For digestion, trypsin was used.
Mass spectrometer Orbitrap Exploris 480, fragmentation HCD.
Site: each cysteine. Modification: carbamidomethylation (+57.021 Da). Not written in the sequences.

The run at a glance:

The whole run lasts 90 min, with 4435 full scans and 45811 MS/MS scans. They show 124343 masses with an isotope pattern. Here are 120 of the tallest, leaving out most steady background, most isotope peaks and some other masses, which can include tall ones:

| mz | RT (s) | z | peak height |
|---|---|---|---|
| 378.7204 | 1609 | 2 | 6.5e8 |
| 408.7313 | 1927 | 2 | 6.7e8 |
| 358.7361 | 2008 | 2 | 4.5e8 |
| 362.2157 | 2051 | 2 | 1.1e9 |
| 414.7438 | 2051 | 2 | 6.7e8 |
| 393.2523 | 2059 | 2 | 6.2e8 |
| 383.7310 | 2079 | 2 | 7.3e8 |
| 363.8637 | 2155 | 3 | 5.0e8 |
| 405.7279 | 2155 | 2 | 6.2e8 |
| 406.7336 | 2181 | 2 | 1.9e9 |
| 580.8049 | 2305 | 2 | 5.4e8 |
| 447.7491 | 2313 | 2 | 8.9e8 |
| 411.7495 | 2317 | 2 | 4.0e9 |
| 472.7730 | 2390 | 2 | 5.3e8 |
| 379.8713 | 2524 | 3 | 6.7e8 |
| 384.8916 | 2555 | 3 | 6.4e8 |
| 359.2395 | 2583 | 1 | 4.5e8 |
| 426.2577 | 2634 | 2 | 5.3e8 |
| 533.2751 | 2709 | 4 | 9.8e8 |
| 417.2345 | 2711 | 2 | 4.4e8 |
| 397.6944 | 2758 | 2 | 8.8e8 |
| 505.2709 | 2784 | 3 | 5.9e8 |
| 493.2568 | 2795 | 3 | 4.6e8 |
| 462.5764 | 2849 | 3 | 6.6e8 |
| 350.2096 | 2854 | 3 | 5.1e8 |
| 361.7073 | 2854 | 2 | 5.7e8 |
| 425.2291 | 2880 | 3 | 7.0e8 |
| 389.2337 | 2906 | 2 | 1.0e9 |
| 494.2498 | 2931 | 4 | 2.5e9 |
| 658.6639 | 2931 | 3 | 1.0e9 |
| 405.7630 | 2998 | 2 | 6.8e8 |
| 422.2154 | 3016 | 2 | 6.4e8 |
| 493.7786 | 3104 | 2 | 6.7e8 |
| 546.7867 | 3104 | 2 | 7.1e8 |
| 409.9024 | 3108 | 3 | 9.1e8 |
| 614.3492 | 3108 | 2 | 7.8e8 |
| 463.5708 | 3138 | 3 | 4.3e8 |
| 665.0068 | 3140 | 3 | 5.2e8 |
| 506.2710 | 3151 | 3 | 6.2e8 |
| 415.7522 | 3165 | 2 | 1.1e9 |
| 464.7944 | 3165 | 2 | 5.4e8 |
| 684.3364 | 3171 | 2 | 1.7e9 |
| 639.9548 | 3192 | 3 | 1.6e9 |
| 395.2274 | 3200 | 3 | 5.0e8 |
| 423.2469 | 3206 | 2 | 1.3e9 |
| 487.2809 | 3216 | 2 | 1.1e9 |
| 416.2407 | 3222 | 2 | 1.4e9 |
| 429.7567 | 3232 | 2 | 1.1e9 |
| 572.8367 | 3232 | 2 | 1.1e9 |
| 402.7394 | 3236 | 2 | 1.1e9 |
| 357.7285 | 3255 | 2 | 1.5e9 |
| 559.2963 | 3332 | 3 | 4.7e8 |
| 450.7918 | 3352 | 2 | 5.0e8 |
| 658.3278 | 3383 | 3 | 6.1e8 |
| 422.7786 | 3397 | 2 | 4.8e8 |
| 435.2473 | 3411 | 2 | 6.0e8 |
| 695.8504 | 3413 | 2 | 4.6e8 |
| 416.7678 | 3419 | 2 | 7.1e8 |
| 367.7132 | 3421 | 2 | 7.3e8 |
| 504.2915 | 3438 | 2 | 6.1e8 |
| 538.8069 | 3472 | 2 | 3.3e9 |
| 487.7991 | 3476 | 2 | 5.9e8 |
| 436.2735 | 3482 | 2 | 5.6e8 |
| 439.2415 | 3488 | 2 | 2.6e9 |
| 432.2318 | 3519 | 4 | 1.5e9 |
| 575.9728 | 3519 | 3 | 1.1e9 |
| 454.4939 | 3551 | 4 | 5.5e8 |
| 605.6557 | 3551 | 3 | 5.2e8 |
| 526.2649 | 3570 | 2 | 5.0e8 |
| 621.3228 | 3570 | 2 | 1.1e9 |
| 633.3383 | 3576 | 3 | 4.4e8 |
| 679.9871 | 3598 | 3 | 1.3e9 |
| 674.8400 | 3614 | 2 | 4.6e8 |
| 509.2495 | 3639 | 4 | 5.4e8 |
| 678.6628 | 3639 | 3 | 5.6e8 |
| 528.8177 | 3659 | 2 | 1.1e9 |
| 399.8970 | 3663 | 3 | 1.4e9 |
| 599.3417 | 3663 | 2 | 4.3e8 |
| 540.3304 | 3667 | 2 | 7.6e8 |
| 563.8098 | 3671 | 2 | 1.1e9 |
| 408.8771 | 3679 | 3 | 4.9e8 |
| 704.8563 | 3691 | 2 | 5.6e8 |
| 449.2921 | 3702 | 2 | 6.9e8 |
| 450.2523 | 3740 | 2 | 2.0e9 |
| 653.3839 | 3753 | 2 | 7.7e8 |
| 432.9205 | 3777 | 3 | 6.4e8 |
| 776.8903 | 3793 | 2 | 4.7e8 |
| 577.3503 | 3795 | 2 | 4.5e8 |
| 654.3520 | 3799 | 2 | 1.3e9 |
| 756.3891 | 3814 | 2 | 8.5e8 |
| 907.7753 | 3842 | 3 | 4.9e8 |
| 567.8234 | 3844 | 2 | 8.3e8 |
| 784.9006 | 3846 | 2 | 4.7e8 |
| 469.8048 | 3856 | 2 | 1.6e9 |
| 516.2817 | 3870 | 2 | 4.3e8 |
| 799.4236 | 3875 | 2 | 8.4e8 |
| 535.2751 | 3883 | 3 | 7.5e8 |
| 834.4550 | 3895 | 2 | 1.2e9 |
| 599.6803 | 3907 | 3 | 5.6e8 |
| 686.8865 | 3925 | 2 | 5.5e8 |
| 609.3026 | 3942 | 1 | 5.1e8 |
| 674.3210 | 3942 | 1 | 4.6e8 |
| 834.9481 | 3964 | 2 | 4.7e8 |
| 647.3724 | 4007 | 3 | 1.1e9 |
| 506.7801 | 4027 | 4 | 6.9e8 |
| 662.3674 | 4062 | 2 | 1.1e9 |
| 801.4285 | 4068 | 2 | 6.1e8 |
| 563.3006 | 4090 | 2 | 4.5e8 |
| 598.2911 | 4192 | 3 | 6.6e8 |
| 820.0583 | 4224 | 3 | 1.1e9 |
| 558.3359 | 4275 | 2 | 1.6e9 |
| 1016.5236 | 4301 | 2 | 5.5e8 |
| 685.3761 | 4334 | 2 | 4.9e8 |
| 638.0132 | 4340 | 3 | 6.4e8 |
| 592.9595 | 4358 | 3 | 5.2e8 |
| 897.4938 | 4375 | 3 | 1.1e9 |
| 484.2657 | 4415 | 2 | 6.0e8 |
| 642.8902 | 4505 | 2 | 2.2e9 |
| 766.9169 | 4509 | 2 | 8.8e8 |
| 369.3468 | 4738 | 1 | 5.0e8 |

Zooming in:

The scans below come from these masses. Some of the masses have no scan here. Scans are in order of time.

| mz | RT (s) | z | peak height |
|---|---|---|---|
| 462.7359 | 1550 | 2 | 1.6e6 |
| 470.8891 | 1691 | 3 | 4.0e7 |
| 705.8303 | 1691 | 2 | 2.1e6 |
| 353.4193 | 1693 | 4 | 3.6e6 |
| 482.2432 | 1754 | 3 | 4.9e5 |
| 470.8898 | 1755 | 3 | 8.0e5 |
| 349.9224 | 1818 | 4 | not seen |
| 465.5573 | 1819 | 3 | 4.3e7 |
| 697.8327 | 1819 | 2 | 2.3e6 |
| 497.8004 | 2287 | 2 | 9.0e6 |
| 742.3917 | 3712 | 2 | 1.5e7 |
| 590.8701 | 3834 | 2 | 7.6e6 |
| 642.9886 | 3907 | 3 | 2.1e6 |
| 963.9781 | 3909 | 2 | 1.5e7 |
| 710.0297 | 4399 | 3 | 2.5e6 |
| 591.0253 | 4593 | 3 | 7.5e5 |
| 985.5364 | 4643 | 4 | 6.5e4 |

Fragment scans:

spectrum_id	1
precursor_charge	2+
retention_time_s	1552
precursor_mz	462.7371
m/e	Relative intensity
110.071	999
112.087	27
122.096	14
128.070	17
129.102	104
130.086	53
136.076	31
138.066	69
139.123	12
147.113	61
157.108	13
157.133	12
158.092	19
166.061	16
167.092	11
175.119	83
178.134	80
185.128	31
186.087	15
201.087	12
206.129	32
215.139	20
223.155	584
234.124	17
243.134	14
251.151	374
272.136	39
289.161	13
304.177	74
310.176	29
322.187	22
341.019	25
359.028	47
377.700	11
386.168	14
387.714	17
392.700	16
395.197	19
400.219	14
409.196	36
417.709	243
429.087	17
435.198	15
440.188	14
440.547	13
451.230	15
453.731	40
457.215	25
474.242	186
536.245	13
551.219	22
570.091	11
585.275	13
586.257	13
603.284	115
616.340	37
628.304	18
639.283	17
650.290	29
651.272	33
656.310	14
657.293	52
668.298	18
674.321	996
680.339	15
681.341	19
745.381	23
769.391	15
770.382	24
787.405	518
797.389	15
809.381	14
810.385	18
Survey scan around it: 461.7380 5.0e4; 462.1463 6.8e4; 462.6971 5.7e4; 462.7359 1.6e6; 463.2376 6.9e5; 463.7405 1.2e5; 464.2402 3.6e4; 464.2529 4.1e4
Assignments: immonium H = 110.071, y_6 = 674.321, a_2 = 223.155, y_7 = 787.405, b_2 = 251.151, y_4 = 474.242, y_5 = 603.284, y_1 = 175.119, b_3-H2O = 304.177, y_6-NH3 = 657.293, prec-H2O^2 = 453.731, y_2-NH3 = 272.136, int. LA = 185.128, immonium R-NH3 = 112.087, y_4-NH3 = 457.215, y_7-NH3 = 770.382, b_3 = 322.187, y_1-NH3 = 158.092, int. GQ = 186.087, b_4 = 451.230, y_7-H2O = 769.391, y_6-H2O = 656.310, int. AEGQ = 386.168, y_1-H2O = 157.108, y_5-H2O = 585.275, y_5-NH3 = 586.257, y_2 = 289.161, int. AE = 201.087, int. LA-CO = 157.133
Peptide call: HLAEGQNR
Confidence: 0.99

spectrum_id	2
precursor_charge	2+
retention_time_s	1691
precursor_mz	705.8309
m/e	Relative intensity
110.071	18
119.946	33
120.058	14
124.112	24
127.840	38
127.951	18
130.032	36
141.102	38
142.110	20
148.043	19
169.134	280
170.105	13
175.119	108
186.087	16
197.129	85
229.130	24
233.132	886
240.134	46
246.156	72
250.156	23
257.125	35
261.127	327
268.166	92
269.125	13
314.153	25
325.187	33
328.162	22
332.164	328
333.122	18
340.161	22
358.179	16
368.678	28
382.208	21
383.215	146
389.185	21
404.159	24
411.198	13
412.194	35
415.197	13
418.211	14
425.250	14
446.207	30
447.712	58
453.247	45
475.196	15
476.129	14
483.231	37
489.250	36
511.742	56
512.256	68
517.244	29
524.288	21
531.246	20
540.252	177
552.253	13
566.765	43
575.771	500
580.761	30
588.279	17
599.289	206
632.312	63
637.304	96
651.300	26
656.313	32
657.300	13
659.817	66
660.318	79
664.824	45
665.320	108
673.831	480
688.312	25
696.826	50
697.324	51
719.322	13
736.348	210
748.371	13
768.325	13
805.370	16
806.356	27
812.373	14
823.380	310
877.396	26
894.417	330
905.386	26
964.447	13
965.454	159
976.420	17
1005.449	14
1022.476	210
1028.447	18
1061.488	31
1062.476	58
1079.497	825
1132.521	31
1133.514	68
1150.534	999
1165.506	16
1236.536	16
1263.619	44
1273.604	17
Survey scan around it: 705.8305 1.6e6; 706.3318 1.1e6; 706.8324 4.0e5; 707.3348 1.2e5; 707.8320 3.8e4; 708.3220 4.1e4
Assignments: y_12 = 1150.534, a_2 = 233.132, y_11 = 1079.497, y_12^2 = 575.771, prec-CH4SO^2 = 673.831, y_8 = 894.417, b_3 = 332.164, b_2 = 261.127, y_7 = 823.380, y_10 = 1022.476, y_6 = 736.348, y_5 = 599.289, y_11^2 = 540.252, y_9 = 965.454, y_3 = 383.215, y_1 = 175.119, b_3-CH4SO = 268.166, b_2-CH4SO = 197.129, y_2 = 246.156, y_4 = 512.256, y_12-NH3 = 1133.514, y_13^2 = 632.312, y_8^2 = 447.712, y_11-NH3 = 1062.476, y_10^2 = 511.742, prec-NH3^2 = 697.324, prec-H2O^2 = 696.826, b_6-CH4SO = 453.247, y_13 = 1263.619, y_12-H2O^2 = 566.765, y_9^2 = 483.231, a_6 = 489.250, y_7^2 = 412.194, int. AGGA = 257.125, b_4-CH4SO = 325.187, y_11-H2O = 1061.488, y_12-H2O = 1132.521, b_5 = 446.207, b_6 = 517.244, y_7-NH3 = 806.356, y_8-NH3 = 877.396, b_3-H2O = 314.153, y_2-NH3 = 229.130, b_5-CH4SO = 382.208, b_4 = 389.185, y_11-H2O^2 = 531.246, immonium H = 110.071, b_11 = 1028.447, b_7 = 588.279, y_7-H2O = 805.370, int. AGG = 186.087, b_12 = 1165.506, b_13 = 1236.536, a_5 = 418.211, b_9 = 812.373, y_10-NH3 = 1005.449, y_6-NH3 = 719.322, b_11-CH4SO = 964.447, b_9-CH4SO = 748.371, b_8-H2O = 657.300
Peptide call: M[+15.9949]IAGGAASHSEHAR
Confidence: 0.99

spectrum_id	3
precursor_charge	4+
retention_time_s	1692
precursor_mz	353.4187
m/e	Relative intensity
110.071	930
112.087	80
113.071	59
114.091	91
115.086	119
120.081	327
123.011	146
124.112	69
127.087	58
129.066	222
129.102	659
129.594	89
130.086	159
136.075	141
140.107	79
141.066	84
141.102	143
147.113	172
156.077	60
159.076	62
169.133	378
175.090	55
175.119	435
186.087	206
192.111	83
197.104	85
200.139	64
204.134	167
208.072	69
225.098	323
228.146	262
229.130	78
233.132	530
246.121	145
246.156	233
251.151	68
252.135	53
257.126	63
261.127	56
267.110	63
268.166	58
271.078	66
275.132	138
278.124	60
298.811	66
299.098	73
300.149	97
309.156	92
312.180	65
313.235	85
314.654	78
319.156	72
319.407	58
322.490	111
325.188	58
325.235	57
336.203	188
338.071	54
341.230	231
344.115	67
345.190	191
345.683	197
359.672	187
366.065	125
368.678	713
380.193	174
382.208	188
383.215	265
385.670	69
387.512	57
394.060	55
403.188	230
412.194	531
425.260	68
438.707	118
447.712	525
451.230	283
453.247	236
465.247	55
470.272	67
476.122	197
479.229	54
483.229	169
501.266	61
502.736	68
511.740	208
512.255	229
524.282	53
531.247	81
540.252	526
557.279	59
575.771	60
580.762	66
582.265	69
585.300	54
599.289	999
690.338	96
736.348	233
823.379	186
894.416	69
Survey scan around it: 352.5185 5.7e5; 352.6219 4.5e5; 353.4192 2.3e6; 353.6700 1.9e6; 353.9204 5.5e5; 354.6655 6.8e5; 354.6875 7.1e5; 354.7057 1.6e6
Same neutral mass as scan 2, at another charge and at about the same time. Recurring here: that scan's y_7, y_7^2, y_8, y_8^2, y_9^2, y_10^2, y_11^2 and y_12^2.
Assignments: y_5 = 599.289, immonium H = 110.071, y_6^2 = 368.678, y_7^2 = 412.194, a_2 = 233.132, y_11^2 = 540.252, y_8^2 = 447.712, y_1 = 175.119, int. SH = 225.098, y_3 = 383.215, y_2-H2O = 228.146, b_6-CH4SO = 453.247, y_6 = 736.348, y_2 = 246.156, y_7-H2O^2 = 403.188, y_4 = 512.255, int. AG = 129.066, y_10^2 = 511.740, int. AGG = 186.087, b_5-CH4SO = 382.208, y_6-H2O^2 = 359.672, y_7 = 823.379, y_9^2 = 483.229, y_6^3 = 246.121, y_7^3 = 275.132, y_8-H2O^2 = 438.707, y_9^3 = 322.490, y_5^2 = 300.149, int. SH-CO = 197.104, int. AS-H2O = 141.066, y_3^2 = 192.111, y_11-H2O^2 = 531.247, immonium R-NH3 = 112.087, y_2-NH3 = 229.130, y_5-NH3 = 582.265, y_8 = 894.416, y_10-H2O^2 = 502.736, y_8^3 = 298.811, int. EH = 267.110, int. AGGA = 257.126, int. AS = 159.076, y_12^2 = 575.771, b_4-CH4SO = 325.188, b_3-CH4SO = 268.166, b_2 = 261.127, b_7-CH4SO = 524.282
Peptide call: M[+15.9949]IAGGAASHSEHAR
Confidence: 0.99

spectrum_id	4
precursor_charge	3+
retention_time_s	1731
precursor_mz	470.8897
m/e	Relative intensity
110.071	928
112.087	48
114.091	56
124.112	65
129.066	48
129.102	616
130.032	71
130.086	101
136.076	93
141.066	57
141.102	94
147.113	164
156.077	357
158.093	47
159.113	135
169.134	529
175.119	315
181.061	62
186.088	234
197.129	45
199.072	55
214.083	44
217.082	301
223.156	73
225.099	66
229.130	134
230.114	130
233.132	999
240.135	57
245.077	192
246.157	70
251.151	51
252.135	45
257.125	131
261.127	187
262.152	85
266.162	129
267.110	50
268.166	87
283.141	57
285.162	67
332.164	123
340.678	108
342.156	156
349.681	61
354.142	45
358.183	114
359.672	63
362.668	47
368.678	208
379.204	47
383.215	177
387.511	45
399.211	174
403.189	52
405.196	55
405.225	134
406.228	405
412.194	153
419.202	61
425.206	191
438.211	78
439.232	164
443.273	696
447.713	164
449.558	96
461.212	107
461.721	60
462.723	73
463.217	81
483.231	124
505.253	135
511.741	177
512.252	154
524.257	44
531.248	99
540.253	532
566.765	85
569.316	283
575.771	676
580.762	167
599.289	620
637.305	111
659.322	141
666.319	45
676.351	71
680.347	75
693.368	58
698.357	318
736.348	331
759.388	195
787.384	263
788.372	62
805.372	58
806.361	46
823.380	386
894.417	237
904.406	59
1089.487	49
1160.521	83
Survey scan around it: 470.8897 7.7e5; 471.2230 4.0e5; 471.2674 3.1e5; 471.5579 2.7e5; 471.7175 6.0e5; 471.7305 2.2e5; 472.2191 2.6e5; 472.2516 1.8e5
Same neutral mass as scan 2, at another charge. Recurring here: that scan's y_7, y_7^2, y_8, y_8^2, y_9^2, y_10^2, y_11^2 and y_12^2.
Assignments: a_2 = 233.132, immonium H = 110.071, y_12^2 = 575.771, y_5 = 599.289, y_11^2 = 540.253, y_7 = 823.380, y_6 = 736.348, y_1 = 175.119, int. SE = 217.082, y_8 = 894.417, int. AGG = 186.088, y_6^2 = 368.678, b_2 = 261.127, y_3 = 383.215, y_10^2 = 511.741, y_8^2 = 447.713, y_7^2 = 412.194, y_2-NH3 = 229.130, int. AGGA = 257.125, int. AAS = 230.114, y_9^2 = 483.231, b_3 = 332.164, y_11-H2O^2 = 531.248, prec-CH4SO^3 = 449.558, b_3-CH4SO = 268.166, y_12-H2O^2 = 566.765, y_2 = 246.157, int. SH = 225.099, y_6-H2O^2 = 359.672, y_7-H2O = 805.372, int. SE-H2O = 199.072, y_7-H2O^2 = 403.189, int. EH = 267.110, immonium R-NH3 = 112.087, int. AG = 129.066, y_1-NH3 = 158.093, y_7-NH3 = 806.361, b_2-CH4SO = 197.129, int. HSE = 354.142
Peptide call: M[+15.9949]IAGGAASHSEHAR
Confidence: 0.99

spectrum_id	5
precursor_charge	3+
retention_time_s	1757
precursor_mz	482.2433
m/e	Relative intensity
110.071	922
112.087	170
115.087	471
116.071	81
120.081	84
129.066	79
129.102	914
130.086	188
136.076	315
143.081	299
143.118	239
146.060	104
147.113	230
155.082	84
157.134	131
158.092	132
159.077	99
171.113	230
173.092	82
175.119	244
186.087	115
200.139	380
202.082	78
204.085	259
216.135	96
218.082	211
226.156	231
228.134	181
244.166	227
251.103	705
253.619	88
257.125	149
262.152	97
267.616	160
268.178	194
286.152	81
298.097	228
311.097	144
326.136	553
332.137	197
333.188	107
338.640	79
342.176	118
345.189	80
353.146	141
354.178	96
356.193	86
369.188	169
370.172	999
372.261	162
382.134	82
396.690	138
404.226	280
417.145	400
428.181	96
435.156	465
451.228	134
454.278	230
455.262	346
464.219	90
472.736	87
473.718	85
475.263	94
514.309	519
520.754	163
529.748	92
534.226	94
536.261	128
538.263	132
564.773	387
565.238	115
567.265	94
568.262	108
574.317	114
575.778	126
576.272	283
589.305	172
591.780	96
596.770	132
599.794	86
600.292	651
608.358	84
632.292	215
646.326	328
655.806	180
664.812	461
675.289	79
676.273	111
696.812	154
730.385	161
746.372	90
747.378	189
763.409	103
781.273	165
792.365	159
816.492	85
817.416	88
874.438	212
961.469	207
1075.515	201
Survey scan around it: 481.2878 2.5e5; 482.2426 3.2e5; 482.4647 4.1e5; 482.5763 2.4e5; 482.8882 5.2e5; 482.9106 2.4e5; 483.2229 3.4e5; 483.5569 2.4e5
Assignments: y_1-H2O = 129.102, y_4 = 514.309, a_2 = 115.087, b_2 = 143.081, y_1 = 147.113, y_8 = 874.438, y_9 = 961.469, y_10 = 1075.515, y_1-NH3 = 130.086, immonium R-NH3 = 112.087, y_6 = 730.385, b_3 = 257.125, y_10^2 = 538.263, y_10-NH3^2 = 529.748, y_7 = 817.416
Peptide call: AANINSGSSEPNRK
Confidence: 0.90

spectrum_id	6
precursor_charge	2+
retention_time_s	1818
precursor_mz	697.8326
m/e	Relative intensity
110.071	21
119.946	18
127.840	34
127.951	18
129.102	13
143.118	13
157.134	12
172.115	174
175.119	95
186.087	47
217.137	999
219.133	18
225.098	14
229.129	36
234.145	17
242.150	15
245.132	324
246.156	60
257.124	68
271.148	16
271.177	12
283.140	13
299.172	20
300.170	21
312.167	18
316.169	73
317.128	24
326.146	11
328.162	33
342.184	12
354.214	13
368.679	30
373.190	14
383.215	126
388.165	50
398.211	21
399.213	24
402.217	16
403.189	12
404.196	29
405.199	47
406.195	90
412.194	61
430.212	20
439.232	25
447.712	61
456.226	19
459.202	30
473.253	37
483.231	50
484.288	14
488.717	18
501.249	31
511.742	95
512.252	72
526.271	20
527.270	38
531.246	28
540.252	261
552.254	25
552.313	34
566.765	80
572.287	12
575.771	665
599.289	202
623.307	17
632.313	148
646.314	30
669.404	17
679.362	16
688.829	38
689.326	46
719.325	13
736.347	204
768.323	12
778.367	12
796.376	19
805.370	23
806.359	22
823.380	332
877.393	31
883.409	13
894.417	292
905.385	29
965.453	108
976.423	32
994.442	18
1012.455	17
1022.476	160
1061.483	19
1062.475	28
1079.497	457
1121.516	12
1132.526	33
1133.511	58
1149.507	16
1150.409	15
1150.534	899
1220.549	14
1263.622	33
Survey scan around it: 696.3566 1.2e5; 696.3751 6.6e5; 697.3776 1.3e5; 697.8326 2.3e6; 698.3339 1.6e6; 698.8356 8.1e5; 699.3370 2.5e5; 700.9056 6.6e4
Compared with scan 3, the neutral mass is about 16.00 Da lighter. Recurring here: scan 3's y_7, y_7^2, y_8, y_8^2, y_9^2, y_10^2, y_11^2 and y_12^2. Moved by the same mass: that scan's b_2 to 245.132.
Assignments: a_2 = 217.137, y_12 = 1150.534, y_12^2 = 575.771, y_11 = 1079.497, y_7 = 823.380, b_2 = 245.132, y_8 = 894.417, y_11^2 = 540.252, y_6 = 736.347, y_5 = 599.289, y_10 = 1022.476, y_13^2 = 632.313, y_3 = 383.215, y_9 = 965.453, y_10^2 = 511.742, y_1 = 175.119, y_12-H2O^2 = 566.765, b_3 = 316.169, y_4 = 512.252, int. AGGA = 257.124, y_7^2 = 412.194, y_8^2 = 447.712, y_2 = 246.156, y_12-NH3 = 1133.511, y_9^2 = 483.231, int. AGG = 186.087, prec-NH3^2 = 689.326, prec-H2O^2 = 688.829, a_6 = 473.253, y_2-NH3 = 229.129, y_13 = 1263.622, y_12-H2O = 1132.526, b_6 = 501.249, y_8-NH3 = 877.393, y_11-H2O^2 = 531.246, y_11-NH3 = 1062.475, y_7-H2O = 805.370, y_7-NH3 = 806.359, immonium H = 110.071, b_5 = 430.212, int. IAGG = 299.172, y_11-H2O = 1061.483, b_9 = 796.376, b_11-H2O = 994.442, y_13-H2O^2 = 623.307, b_11 = 1012.455, b_12 = 1149.507, a_5 = 402.217, int. IAG = 242.150, b_13 = 1220.549, b_4 = 373.190, int. SH = 225.098, b_10 = 883.409, y_6-NH3 = 719.325, b_7 = 572.287, y_7-H2O^2 = 403.189, a_12 = 1121.516, b_9-H2O = 778.367
Peptide call: MIAGGAASHSEHAR
Confidence: 0.99

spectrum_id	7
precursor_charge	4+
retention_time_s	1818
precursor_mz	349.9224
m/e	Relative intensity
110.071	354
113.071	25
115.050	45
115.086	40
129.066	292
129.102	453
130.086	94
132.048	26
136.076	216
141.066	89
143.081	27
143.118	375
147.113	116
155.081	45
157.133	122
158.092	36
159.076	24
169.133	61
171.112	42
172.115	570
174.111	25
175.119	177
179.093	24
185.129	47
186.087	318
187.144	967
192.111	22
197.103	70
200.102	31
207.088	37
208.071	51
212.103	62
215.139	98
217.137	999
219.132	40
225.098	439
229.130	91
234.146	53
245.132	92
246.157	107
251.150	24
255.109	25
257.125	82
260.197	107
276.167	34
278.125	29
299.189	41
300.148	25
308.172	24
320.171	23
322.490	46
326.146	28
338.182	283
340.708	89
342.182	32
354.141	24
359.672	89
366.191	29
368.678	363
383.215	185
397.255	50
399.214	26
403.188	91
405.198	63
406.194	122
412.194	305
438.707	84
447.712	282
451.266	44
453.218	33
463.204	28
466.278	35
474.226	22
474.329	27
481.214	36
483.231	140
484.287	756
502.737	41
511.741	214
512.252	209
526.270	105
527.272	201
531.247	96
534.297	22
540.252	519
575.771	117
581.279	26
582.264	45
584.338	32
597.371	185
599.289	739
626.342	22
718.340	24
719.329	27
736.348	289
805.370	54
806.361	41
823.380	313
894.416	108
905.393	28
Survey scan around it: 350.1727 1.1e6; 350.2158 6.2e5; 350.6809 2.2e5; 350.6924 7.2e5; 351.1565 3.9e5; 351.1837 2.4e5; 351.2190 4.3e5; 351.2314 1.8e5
Assignments: a_2 = 217.137, y_5 = 599.289, y_11^2 = 540.252, int. SH = 225.098, y_6^2 = 368.678, immonium H = 110.071, int. AGG = 186.087, y_7 = 823.380, y_7^2 = 412.194, int. AG = 129.066, y_6 = 736.348, y_8^2 = 447.712, y_10^2 = 511.741, y_4 = 512.252, y_3 = 383.215, y_1 = 175.119, y_9^2 = 483.231, int. IA-CO = 157.133, y_12^2 = 575.771, y_8 = 894.416, y_2 = 246.157, y_11-H2O^2 = 531.247, b_2 = 245.132, y_2-NH3 = 229.130, y_7-H2O^2 = 403.188, int. AS-H2O = 141.066, y_6-H2O^2 = 359.672, y_8-H2O^2 = 438.707, int. AGGA = 257.125, int. SH-CO = 197.103, y_7-H2O = 805.370, int. IA = 185.129, y_9^3 = 322.490, int. GG = 115.050, y_5-NH3 = 582.264, y_7-NH3 = 806.361, y_10-H2O^2 = 502.737, int. AA-CO = 115.086, int. SH-H2O = 207.088, y_1-NH3 = 158.092, int. GAA = 200.102, y_3-NH3 = 366.191, y_6-NH3 = 719.329, int. AA = 143.081, y_5-H2O = 581.279, y_5^2 = 300.148, int. AS = 159.076, y_6-H2O = 718.340, int. HSE = 354.141, y_3^2 = 192.111, y_9-H2O^2 = 474.226
Peptide call: MIAGGAASHSEHAR with an M+2 precursor
Confidence: 0.99

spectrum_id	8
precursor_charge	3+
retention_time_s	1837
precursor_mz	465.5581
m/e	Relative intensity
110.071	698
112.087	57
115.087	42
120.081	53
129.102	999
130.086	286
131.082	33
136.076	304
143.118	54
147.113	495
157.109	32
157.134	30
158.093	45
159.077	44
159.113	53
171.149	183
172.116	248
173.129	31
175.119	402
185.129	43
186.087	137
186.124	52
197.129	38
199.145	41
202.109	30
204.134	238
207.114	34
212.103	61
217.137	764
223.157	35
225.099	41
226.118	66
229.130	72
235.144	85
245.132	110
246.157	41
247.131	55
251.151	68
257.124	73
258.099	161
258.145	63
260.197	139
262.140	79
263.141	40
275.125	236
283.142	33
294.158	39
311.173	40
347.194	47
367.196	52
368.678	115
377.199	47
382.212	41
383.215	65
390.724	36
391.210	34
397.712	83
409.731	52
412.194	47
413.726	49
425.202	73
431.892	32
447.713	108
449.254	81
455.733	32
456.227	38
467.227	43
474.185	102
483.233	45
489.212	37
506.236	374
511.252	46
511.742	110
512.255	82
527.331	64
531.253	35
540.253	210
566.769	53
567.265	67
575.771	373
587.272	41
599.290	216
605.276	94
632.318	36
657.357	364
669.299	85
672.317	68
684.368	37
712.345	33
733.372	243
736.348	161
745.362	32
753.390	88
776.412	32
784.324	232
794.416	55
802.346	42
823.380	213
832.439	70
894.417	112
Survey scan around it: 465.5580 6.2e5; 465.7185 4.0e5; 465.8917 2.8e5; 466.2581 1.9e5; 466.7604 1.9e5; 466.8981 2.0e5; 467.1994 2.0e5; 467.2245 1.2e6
The same neutral mass as scan 6, in a different charge state and at about the same time. Shared peaks include scan 6's y_7^2, y_8, y_8^2, y_9^2, y_10^2, y_11^2, y_12^2 and y_13^2.
Assignments: a_2 = 217.137, immonium H = 110.071, y_1 = 175.119, y_12^2 = 575.771, y_5 = 599.290, y_7 = 823.380, y_11^2 = 540.253, y_6 = 736.348, int. AGG = 186.087, y_6^2 = 368.678, y_8 = 894.417, y_10^2 = 511.742, b_2 = 245.132, y_8^2 = 447.713, y_4 = 512.255, int. AGGA = 257.124, y_2-NH3 = 229.130, y_3 = 383.215, immonium R-NH3 = 112.087, y_12-H2O^2 = 566.769, y_7^2 = 412.194, y_1-NH3 = 158.093, y_9^2 = 483.233, y_2 = 246.157, y_13^2 = 632.318, y_11-H2O^2 = 531.253, y_1-H2O = 157.109
Peptide call: MIAGGAASHSEHAR
Confidence: 0.99

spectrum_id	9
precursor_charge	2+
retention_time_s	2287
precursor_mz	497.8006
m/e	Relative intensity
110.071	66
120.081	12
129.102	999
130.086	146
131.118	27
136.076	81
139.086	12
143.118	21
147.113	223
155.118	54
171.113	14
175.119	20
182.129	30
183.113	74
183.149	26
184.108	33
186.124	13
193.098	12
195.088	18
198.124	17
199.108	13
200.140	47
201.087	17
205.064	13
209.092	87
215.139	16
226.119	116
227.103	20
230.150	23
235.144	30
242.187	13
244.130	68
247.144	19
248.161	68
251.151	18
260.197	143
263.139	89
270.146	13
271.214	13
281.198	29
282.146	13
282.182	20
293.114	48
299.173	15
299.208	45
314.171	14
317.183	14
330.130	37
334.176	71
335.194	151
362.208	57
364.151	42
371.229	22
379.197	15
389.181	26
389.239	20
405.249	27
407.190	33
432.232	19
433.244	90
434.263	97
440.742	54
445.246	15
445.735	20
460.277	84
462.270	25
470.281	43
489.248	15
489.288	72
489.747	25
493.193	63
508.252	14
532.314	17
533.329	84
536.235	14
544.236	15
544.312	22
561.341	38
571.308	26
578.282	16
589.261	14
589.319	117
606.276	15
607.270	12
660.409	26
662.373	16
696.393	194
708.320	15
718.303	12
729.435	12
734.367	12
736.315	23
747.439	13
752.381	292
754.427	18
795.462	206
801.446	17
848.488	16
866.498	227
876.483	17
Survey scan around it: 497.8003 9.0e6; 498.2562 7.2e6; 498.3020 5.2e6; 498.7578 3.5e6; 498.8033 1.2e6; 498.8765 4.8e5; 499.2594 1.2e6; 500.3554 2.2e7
Assignments: y_1-H2O = 129.102, y_8 = 866.498, y_1 = 147.113, y_7 = 795.462, y_6 = 696.393, y_3 = 335.194, y_1-NH3 = 130.086, y_4 = 434.263, int. AVYV = 433.244, y_5 = 533.329, immonium Y = 136.076, b_2-NH3 = 183.113, prec-NH3^2 = 489.288, int. AVY = 334.176, y_2 = 248.161, int. VYV = 362.208, b_2 = 200.140, b_3 = 299.208, b_5 = 561.341, b_2-H2O = 182.129, b_3-H2O = 281.198, b_6 = 660.409, b_4 = 462.270, y_2-H2O = 230.150, b_5-NH3 = 544.312, b_3-NH3 = 282.182, b_8 = 848.488, b_4-NH3 = 445.246, y_3-H2O = 317.183, b_7 = 747.439, a_3 = 271.214, b_7-H2O = 729.435
Peptide call: KAVYVVSTK
Confidence: 0.99

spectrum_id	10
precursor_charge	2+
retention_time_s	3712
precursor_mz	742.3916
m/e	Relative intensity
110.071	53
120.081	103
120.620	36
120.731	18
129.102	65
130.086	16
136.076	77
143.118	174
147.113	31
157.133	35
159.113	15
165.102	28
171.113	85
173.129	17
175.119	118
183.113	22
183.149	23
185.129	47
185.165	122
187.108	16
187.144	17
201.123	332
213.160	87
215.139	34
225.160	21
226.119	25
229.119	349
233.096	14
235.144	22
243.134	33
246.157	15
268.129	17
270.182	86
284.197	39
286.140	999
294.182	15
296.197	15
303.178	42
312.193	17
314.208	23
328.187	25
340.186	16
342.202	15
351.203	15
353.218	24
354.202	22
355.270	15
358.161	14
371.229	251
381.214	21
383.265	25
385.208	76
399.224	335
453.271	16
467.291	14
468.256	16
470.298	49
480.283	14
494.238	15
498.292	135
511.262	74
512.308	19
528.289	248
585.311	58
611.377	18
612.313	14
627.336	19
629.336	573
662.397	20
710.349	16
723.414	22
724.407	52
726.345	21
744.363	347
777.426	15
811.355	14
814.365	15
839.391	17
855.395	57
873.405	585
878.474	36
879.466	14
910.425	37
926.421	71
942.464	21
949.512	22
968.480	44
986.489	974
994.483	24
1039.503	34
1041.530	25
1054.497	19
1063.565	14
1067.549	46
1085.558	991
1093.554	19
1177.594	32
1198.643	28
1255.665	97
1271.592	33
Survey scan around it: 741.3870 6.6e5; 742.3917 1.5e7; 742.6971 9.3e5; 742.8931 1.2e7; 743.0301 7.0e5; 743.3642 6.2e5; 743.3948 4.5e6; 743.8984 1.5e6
Assignments: b_3 = 286.140, y_10 = 1085.558, y_9 = 986.489, y_8 = 873.405, y_6 = 629.336, b_2 = 229.119, y_7 = 744.363, b_4 = 399.224, a_2 = 201.123, a_4 = 371.229, y_5 = 528.289, int. LG-CO = 143.118, b_5 = 498.292, int. IV-CO = 185.165, y_1 = 175.119, y_12 = 1255.665, int. IV = 213.160, int. GIV = 270.182, int. LG = 171.113, y_5-NH3 = 511.262, y_8-H2O = 855.395, a_5 = 470.298, y_10-H2O = 1067.549, y_9-H2O = 968.480, y_3 = 303.178, int. LGI = 284.197, int. LE-CO = 215.139, int. LE = 243.134, y_11 = 1198.643, int. PQ = 226.119, int. LGIV = 383.265, b_4-H2O = 381.214, b_6 = 611.377, b_3-H2O = 268.129, int. VLE = 342.202, y_2 = 246.157, y_6-NH3 = 612.313, b_5-H2O = 480.283, int. LED = 358.161
Peptide call: DLGIVLEDTPQGAR
Confidence: 0.99

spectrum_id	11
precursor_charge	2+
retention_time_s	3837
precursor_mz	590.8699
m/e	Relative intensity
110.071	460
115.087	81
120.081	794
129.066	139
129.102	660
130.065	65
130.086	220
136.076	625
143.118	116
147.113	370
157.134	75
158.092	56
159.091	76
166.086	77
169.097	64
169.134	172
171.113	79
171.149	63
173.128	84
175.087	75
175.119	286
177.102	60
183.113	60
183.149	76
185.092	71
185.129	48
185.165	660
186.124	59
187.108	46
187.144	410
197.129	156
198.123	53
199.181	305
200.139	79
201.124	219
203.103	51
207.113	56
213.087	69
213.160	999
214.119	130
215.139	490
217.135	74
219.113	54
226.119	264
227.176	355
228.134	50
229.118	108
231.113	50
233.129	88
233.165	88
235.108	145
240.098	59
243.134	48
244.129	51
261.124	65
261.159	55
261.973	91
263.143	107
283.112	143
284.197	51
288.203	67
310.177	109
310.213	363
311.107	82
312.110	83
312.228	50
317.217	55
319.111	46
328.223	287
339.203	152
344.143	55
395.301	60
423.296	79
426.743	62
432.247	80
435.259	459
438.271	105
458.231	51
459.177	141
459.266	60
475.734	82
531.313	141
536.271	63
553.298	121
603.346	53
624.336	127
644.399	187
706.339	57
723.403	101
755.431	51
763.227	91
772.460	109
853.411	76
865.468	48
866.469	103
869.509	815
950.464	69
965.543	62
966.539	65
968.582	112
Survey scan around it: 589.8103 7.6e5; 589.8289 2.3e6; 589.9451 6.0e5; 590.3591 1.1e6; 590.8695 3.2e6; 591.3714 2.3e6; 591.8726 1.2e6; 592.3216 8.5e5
Assignments: b_2 = 213.160, y_8 = 869.509, a_2 = 185.165, y_1-H2O = 129.102, y_8^2 = 435.259, y_1 = 147.113, int. LVP = 310.213, y_1-NH3 = 130.086, y_6 = 644.399, int. PQI = 339.203, y_5 = 531.313, int. PQIVDA = 624.336, int. PQIVD = 553.298, y_9 = 968.582, y_7 = 772.460, int. LVPQ = 438.271, y_4 = 432.247, y_8-NH3^2 = 426.743, y_3 = 317.217, y_7-NH3 = 755.431, b_3 = 312.228
Peptide call: VLVPQIVDAVK
Confidence: 0.99

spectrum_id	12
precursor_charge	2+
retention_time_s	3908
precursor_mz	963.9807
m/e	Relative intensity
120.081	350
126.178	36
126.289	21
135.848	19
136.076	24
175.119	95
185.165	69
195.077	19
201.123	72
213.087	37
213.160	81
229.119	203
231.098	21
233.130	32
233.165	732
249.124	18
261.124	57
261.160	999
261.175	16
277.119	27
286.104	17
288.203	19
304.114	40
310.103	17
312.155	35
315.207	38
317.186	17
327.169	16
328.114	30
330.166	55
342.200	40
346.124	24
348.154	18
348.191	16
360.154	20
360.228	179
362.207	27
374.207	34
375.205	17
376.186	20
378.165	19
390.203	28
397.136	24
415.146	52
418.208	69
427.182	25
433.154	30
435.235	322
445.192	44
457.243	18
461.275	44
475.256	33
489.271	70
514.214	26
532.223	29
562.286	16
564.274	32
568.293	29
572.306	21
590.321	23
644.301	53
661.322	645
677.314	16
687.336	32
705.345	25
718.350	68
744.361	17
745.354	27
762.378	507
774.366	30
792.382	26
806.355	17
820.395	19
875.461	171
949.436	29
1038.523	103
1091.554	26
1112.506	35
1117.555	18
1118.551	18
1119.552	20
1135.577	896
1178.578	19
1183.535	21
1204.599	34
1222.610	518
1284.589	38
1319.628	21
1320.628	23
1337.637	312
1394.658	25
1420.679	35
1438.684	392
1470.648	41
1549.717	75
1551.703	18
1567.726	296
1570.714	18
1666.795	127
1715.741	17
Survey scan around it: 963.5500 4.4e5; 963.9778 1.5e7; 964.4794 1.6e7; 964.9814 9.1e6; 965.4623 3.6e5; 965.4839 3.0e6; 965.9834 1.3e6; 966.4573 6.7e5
Assignments: b_2 = 261.160, y_9 = 1135.577, a_2 = 233.165, y_10 = 1222.610, y_6 = 762.378, y_12 = 1438.684, immonium F = 120.081, y_3 = 435.235, y_11 = 1337.637, y_13 = 1567.726, int. VE = 229.119, b_3 = 360.228, y_7 = 875.461, y_14 = 1666.795, y_8 = 1038.523, y_1 = 175.119, int. LV = 213.160, y_13-H2O = 1549.717, int. VE-CO = 201.123, b_4 = 489.271, int. LV-CO = 185.165, y_3-NH3 = 418.208, int. PY = 261.124, int. VET = 330.166, y_5-NH3 = 644.301, a_4 = 461.275, int. VETD = 445.192, int. TDS = 304.114, int. LVE = 342.200, int. ET-H2O = 213.087, int. VET-H2O = 312.155, y_12-H2O = 1420.679, int. PYL = 374.207, y_10-H2O = 1204.599, int. PYLT = 475.256, int. PY-CO = 233.130, b_6-H2O = 687.336, y_4 = 564.274, b_7-H2O = 774.366, int. ETD-H2O = 328.114, int. ETDS = 433.154, y_9^2 = 568.293, y_6-NH3 = 745.354, b_7 = 792.382, b_6 = 705.345, int. ETD = 346.124, immonium Y = 136.076, b_5 = 590.321, y_11-H2O 13C = 1320.628, y_11-H2O = 1319.628, int. ET = 231.098, b_5-H2O = 572.306, y_9-NH3 13C = 1119.552, y_9-NH3 = 1118.551, int. SPY = 348.154, int. TDS-H2O = 286.104, y_6-H2O = 744.361
Peptide call: FLVETDSPYLTPEPYR
Confidence: 0.99

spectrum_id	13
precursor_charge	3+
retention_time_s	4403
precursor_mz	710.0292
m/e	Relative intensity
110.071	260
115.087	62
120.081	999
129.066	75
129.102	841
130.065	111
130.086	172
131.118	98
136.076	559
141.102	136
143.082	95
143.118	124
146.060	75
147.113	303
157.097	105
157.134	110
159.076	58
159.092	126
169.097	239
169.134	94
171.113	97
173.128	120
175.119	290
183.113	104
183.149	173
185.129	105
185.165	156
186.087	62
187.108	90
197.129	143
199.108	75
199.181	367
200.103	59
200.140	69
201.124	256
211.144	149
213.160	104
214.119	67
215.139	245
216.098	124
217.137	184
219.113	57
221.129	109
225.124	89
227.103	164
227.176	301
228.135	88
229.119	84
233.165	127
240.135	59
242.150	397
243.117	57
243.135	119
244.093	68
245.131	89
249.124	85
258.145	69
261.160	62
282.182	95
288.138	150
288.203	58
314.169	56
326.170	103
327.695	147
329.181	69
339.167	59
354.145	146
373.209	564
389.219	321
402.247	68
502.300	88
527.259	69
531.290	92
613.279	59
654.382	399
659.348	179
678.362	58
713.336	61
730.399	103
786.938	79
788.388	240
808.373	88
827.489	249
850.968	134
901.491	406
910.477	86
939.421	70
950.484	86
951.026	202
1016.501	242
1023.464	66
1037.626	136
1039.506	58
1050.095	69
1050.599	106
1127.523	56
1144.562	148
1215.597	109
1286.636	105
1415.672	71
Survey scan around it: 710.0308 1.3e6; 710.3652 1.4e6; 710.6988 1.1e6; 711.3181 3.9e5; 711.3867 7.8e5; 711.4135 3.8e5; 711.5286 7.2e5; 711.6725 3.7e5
Assignments: a_2 = 129.102, int. VAA = 242.150, y_1 = 175.119, y_8 = 1016.501, y_6 = 788.388, y_5 = 659.348, b_3 = 288.138, y_9 = 1144.562, y_10 = 1215.597, b_2 = 157.097, y_11 = 1286.636, y_4 = 531.290, y_12 = 1415.672, y_3 = 402.247, int. AAA = 214.119, y_2 = 288.203, int. ALE = 314.169
Peptide call: GVMVAAALEAAQDLEQENIR
Confidence: 0.99

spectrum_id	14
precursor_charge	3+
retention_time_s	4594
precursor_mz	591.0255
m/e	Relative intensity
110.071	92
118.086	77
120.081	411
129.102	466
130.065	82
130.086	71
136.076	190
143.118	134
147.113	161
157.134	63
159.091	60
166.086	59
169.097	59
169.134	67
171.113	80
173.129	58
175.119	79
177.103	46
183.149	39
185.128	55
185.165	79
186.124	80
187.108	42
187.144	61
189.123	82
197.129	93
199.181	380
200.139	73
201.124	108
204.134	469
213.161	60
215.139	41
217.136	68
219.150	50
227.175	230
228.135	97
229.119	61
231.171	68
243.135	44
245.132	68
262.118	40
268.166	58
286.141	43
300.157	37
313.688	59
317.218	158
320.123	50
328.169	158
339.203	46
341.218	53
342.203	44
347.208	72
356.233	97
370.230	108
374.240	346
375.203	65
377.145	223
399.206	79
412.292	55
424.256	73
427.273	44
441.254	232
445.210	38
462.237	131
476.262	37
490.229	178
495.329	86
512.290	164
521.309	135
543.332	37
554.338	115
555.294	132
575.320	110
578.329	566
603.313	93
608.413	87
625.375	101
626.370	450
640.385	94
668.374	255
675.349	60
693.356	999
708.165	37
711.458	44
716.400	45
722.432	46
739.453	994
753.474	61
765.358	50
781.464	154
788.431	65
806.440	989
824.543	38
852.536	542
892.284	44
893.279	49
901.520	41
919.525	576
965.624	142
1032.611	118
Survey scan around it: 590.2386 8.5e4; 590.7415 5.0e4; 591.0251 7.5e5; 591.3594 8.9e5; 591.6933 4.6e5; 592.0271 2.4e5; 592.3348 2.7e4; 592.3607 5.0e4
Assignments: y_7 = 693.356, b_7 = 739.453, y_8 = 806.440, y_9 = 919.525, y_6 = 578.329, b_8 = 852.536, y_2 = 204.134, y_1-H2O = 129.102, b_6 = 626.370, immonium F = 120.081, int. LI-CO = 199.181, y_4 = 374.240, int. PVML = 441.254, int. LI = 227.175, int. DGFG = 377.145, y_1 = 147.113, y_3 = 317.218, int. PVM = 328.169, b_9 = 965.624, y_5 = 521.309, int. GI-CO = 143.118, y_10 = 1032.611, int. PVMLI = 554.338, b_7^2 = 370.230, int. LD-CO = 201.124, int. GIG = 228.135, int. PV = 197.129, b_5 = 495.329, y_2-H2O = 186.124, int. GI = 171.113, int. APVM = 399.206, int. KA = 200.139, y_1-NH3 = 130.086, int. ML-CO = 217.136, int. ML = 245.132, int. PV-CO = 169.134, int. GFGI = 375.203, y_8-H2O = 788.431, int. LD = 229.119, y_7-H2O = 675.349, b_6^2 = 313.688, int. AP = 169.097, int. APV = 268.166, int. DGF = 320.123, b_7-NH3 = 722.432, a_7 = 711.458, int. ILD = 342.203, int. LDG = 286.141, y_2-NH3 = 187.108, y_9-H2O = 901.520, int. GFG = 262.118, a_8 = 824.543
Peptide call: VKAPVMLIILDGFGIGK
Confidence: 0.98

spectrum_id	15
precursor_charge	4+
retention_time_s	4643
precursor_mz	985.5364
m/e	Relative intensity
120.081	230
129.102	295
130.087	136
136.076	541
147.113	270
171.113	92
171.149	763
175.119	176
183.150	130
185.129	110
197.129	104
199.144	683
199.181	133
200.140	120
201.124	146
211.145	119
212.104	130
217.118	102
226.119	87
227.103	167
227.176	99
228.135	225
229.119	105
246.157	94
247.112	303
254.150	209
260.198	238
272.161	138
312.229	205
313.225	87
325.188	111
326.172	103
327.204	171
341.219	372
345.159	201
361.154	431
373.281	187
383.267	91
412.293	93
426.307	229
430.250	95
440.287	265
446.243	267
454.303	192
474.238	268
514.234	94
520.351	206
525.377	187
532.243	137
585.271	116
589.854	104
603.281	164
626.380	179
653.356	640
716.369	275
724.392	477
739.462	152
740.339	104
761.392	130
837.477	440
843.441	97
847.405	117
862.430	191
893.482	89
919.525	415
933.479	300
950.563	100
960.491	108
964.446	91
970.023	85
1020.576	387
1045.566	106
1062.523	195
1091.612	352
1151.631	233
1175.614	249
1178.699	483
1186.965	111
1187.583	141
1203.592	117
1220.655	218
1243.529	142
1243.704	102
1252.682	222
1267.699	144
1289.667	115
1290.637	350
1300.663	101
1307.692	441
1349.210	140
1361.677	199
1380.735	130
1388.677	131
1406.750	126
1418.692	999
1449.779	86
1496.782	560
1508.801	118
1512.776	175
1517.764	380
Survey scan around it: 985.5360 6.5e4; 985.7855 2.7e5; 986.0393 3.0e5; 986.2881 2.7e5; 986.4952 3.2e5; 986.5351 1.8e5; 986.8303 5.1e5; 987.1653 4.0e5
Assignments: a_2 = 171.149, b_2 = 199.144, y_5 = 653.356, immonium Y = 136.076, y_6 = 724.392, y_7 = 837.477, y_9-NH3 = 1020.576, y_10 = 1151.631, y_11 = 1252.682, int. LAS-H2O = 254.150, b_3 = 312.229, y_1 = 175.119, int. LAS = 272.161, y_12 = 1380.735, y_13 = 1508.801, b_12 = 1243.704, y_8 = 950.563, b_4 = 383.267
Peptide call: VVLASSPQGYKLPISVEDISAYLQQTNSIIAPMLHR
Confidence: 0.90
Likely also present: VM[+15.9949]NIPVLGLVENMSYFK, charge 2, m/z 985.51; its peaks: y_1 = 147.113, b_2 = 247.112, b_3 = 361.154, b_4 = 474.238, y_10 = 1187.583, y_11 = 1300.663, y_13 = 1496.782

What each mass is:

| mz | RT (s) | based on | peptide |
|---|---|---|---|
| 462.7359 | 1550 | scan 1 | HLAEGQNR |
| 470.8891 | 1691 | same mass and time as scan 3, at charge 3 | M[+15.9949]IAGGAASHSEHAR |
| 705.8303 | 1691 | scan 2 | M[+15.9949]IAGGAASHSEHAR |
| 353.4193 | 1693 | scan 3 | M[+15.9949]IAGGAASHSEHAR |
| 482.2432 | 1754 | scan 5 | AANINSGSSEPNRK |
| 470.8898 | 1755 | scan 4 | M[+15.9949]IAGGAASHSEHAR |
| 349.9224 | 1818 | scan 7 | MIAGGAASHSEHAR with an M+2 precursor |
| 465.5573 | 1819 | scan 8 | MIAGGAASHSEHAR |
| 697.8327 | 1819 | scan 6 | MIAGGAASHSEHAR |
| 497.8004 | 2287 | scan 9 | KAVYVVSTK |
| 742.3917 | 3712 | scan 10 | DLGIVLEDTPQGAR |
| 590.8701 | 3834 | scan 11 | VLVPQIVDAVK |
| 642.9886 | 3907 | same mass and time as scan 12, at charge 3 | FLVETDSPYLTPEPYR |
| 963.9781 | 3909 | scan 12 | FLVETDSPYLTPEPYR |
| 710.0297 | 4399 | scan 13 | GVMVAAALEAAQDLEQENIR |
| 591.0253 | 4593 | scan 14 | VKAPVMLIILDGFGIGK |
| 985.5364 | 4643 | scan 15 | VVLASSPQGYKLPISVEDISAYLQQTNSIIAPMLHR |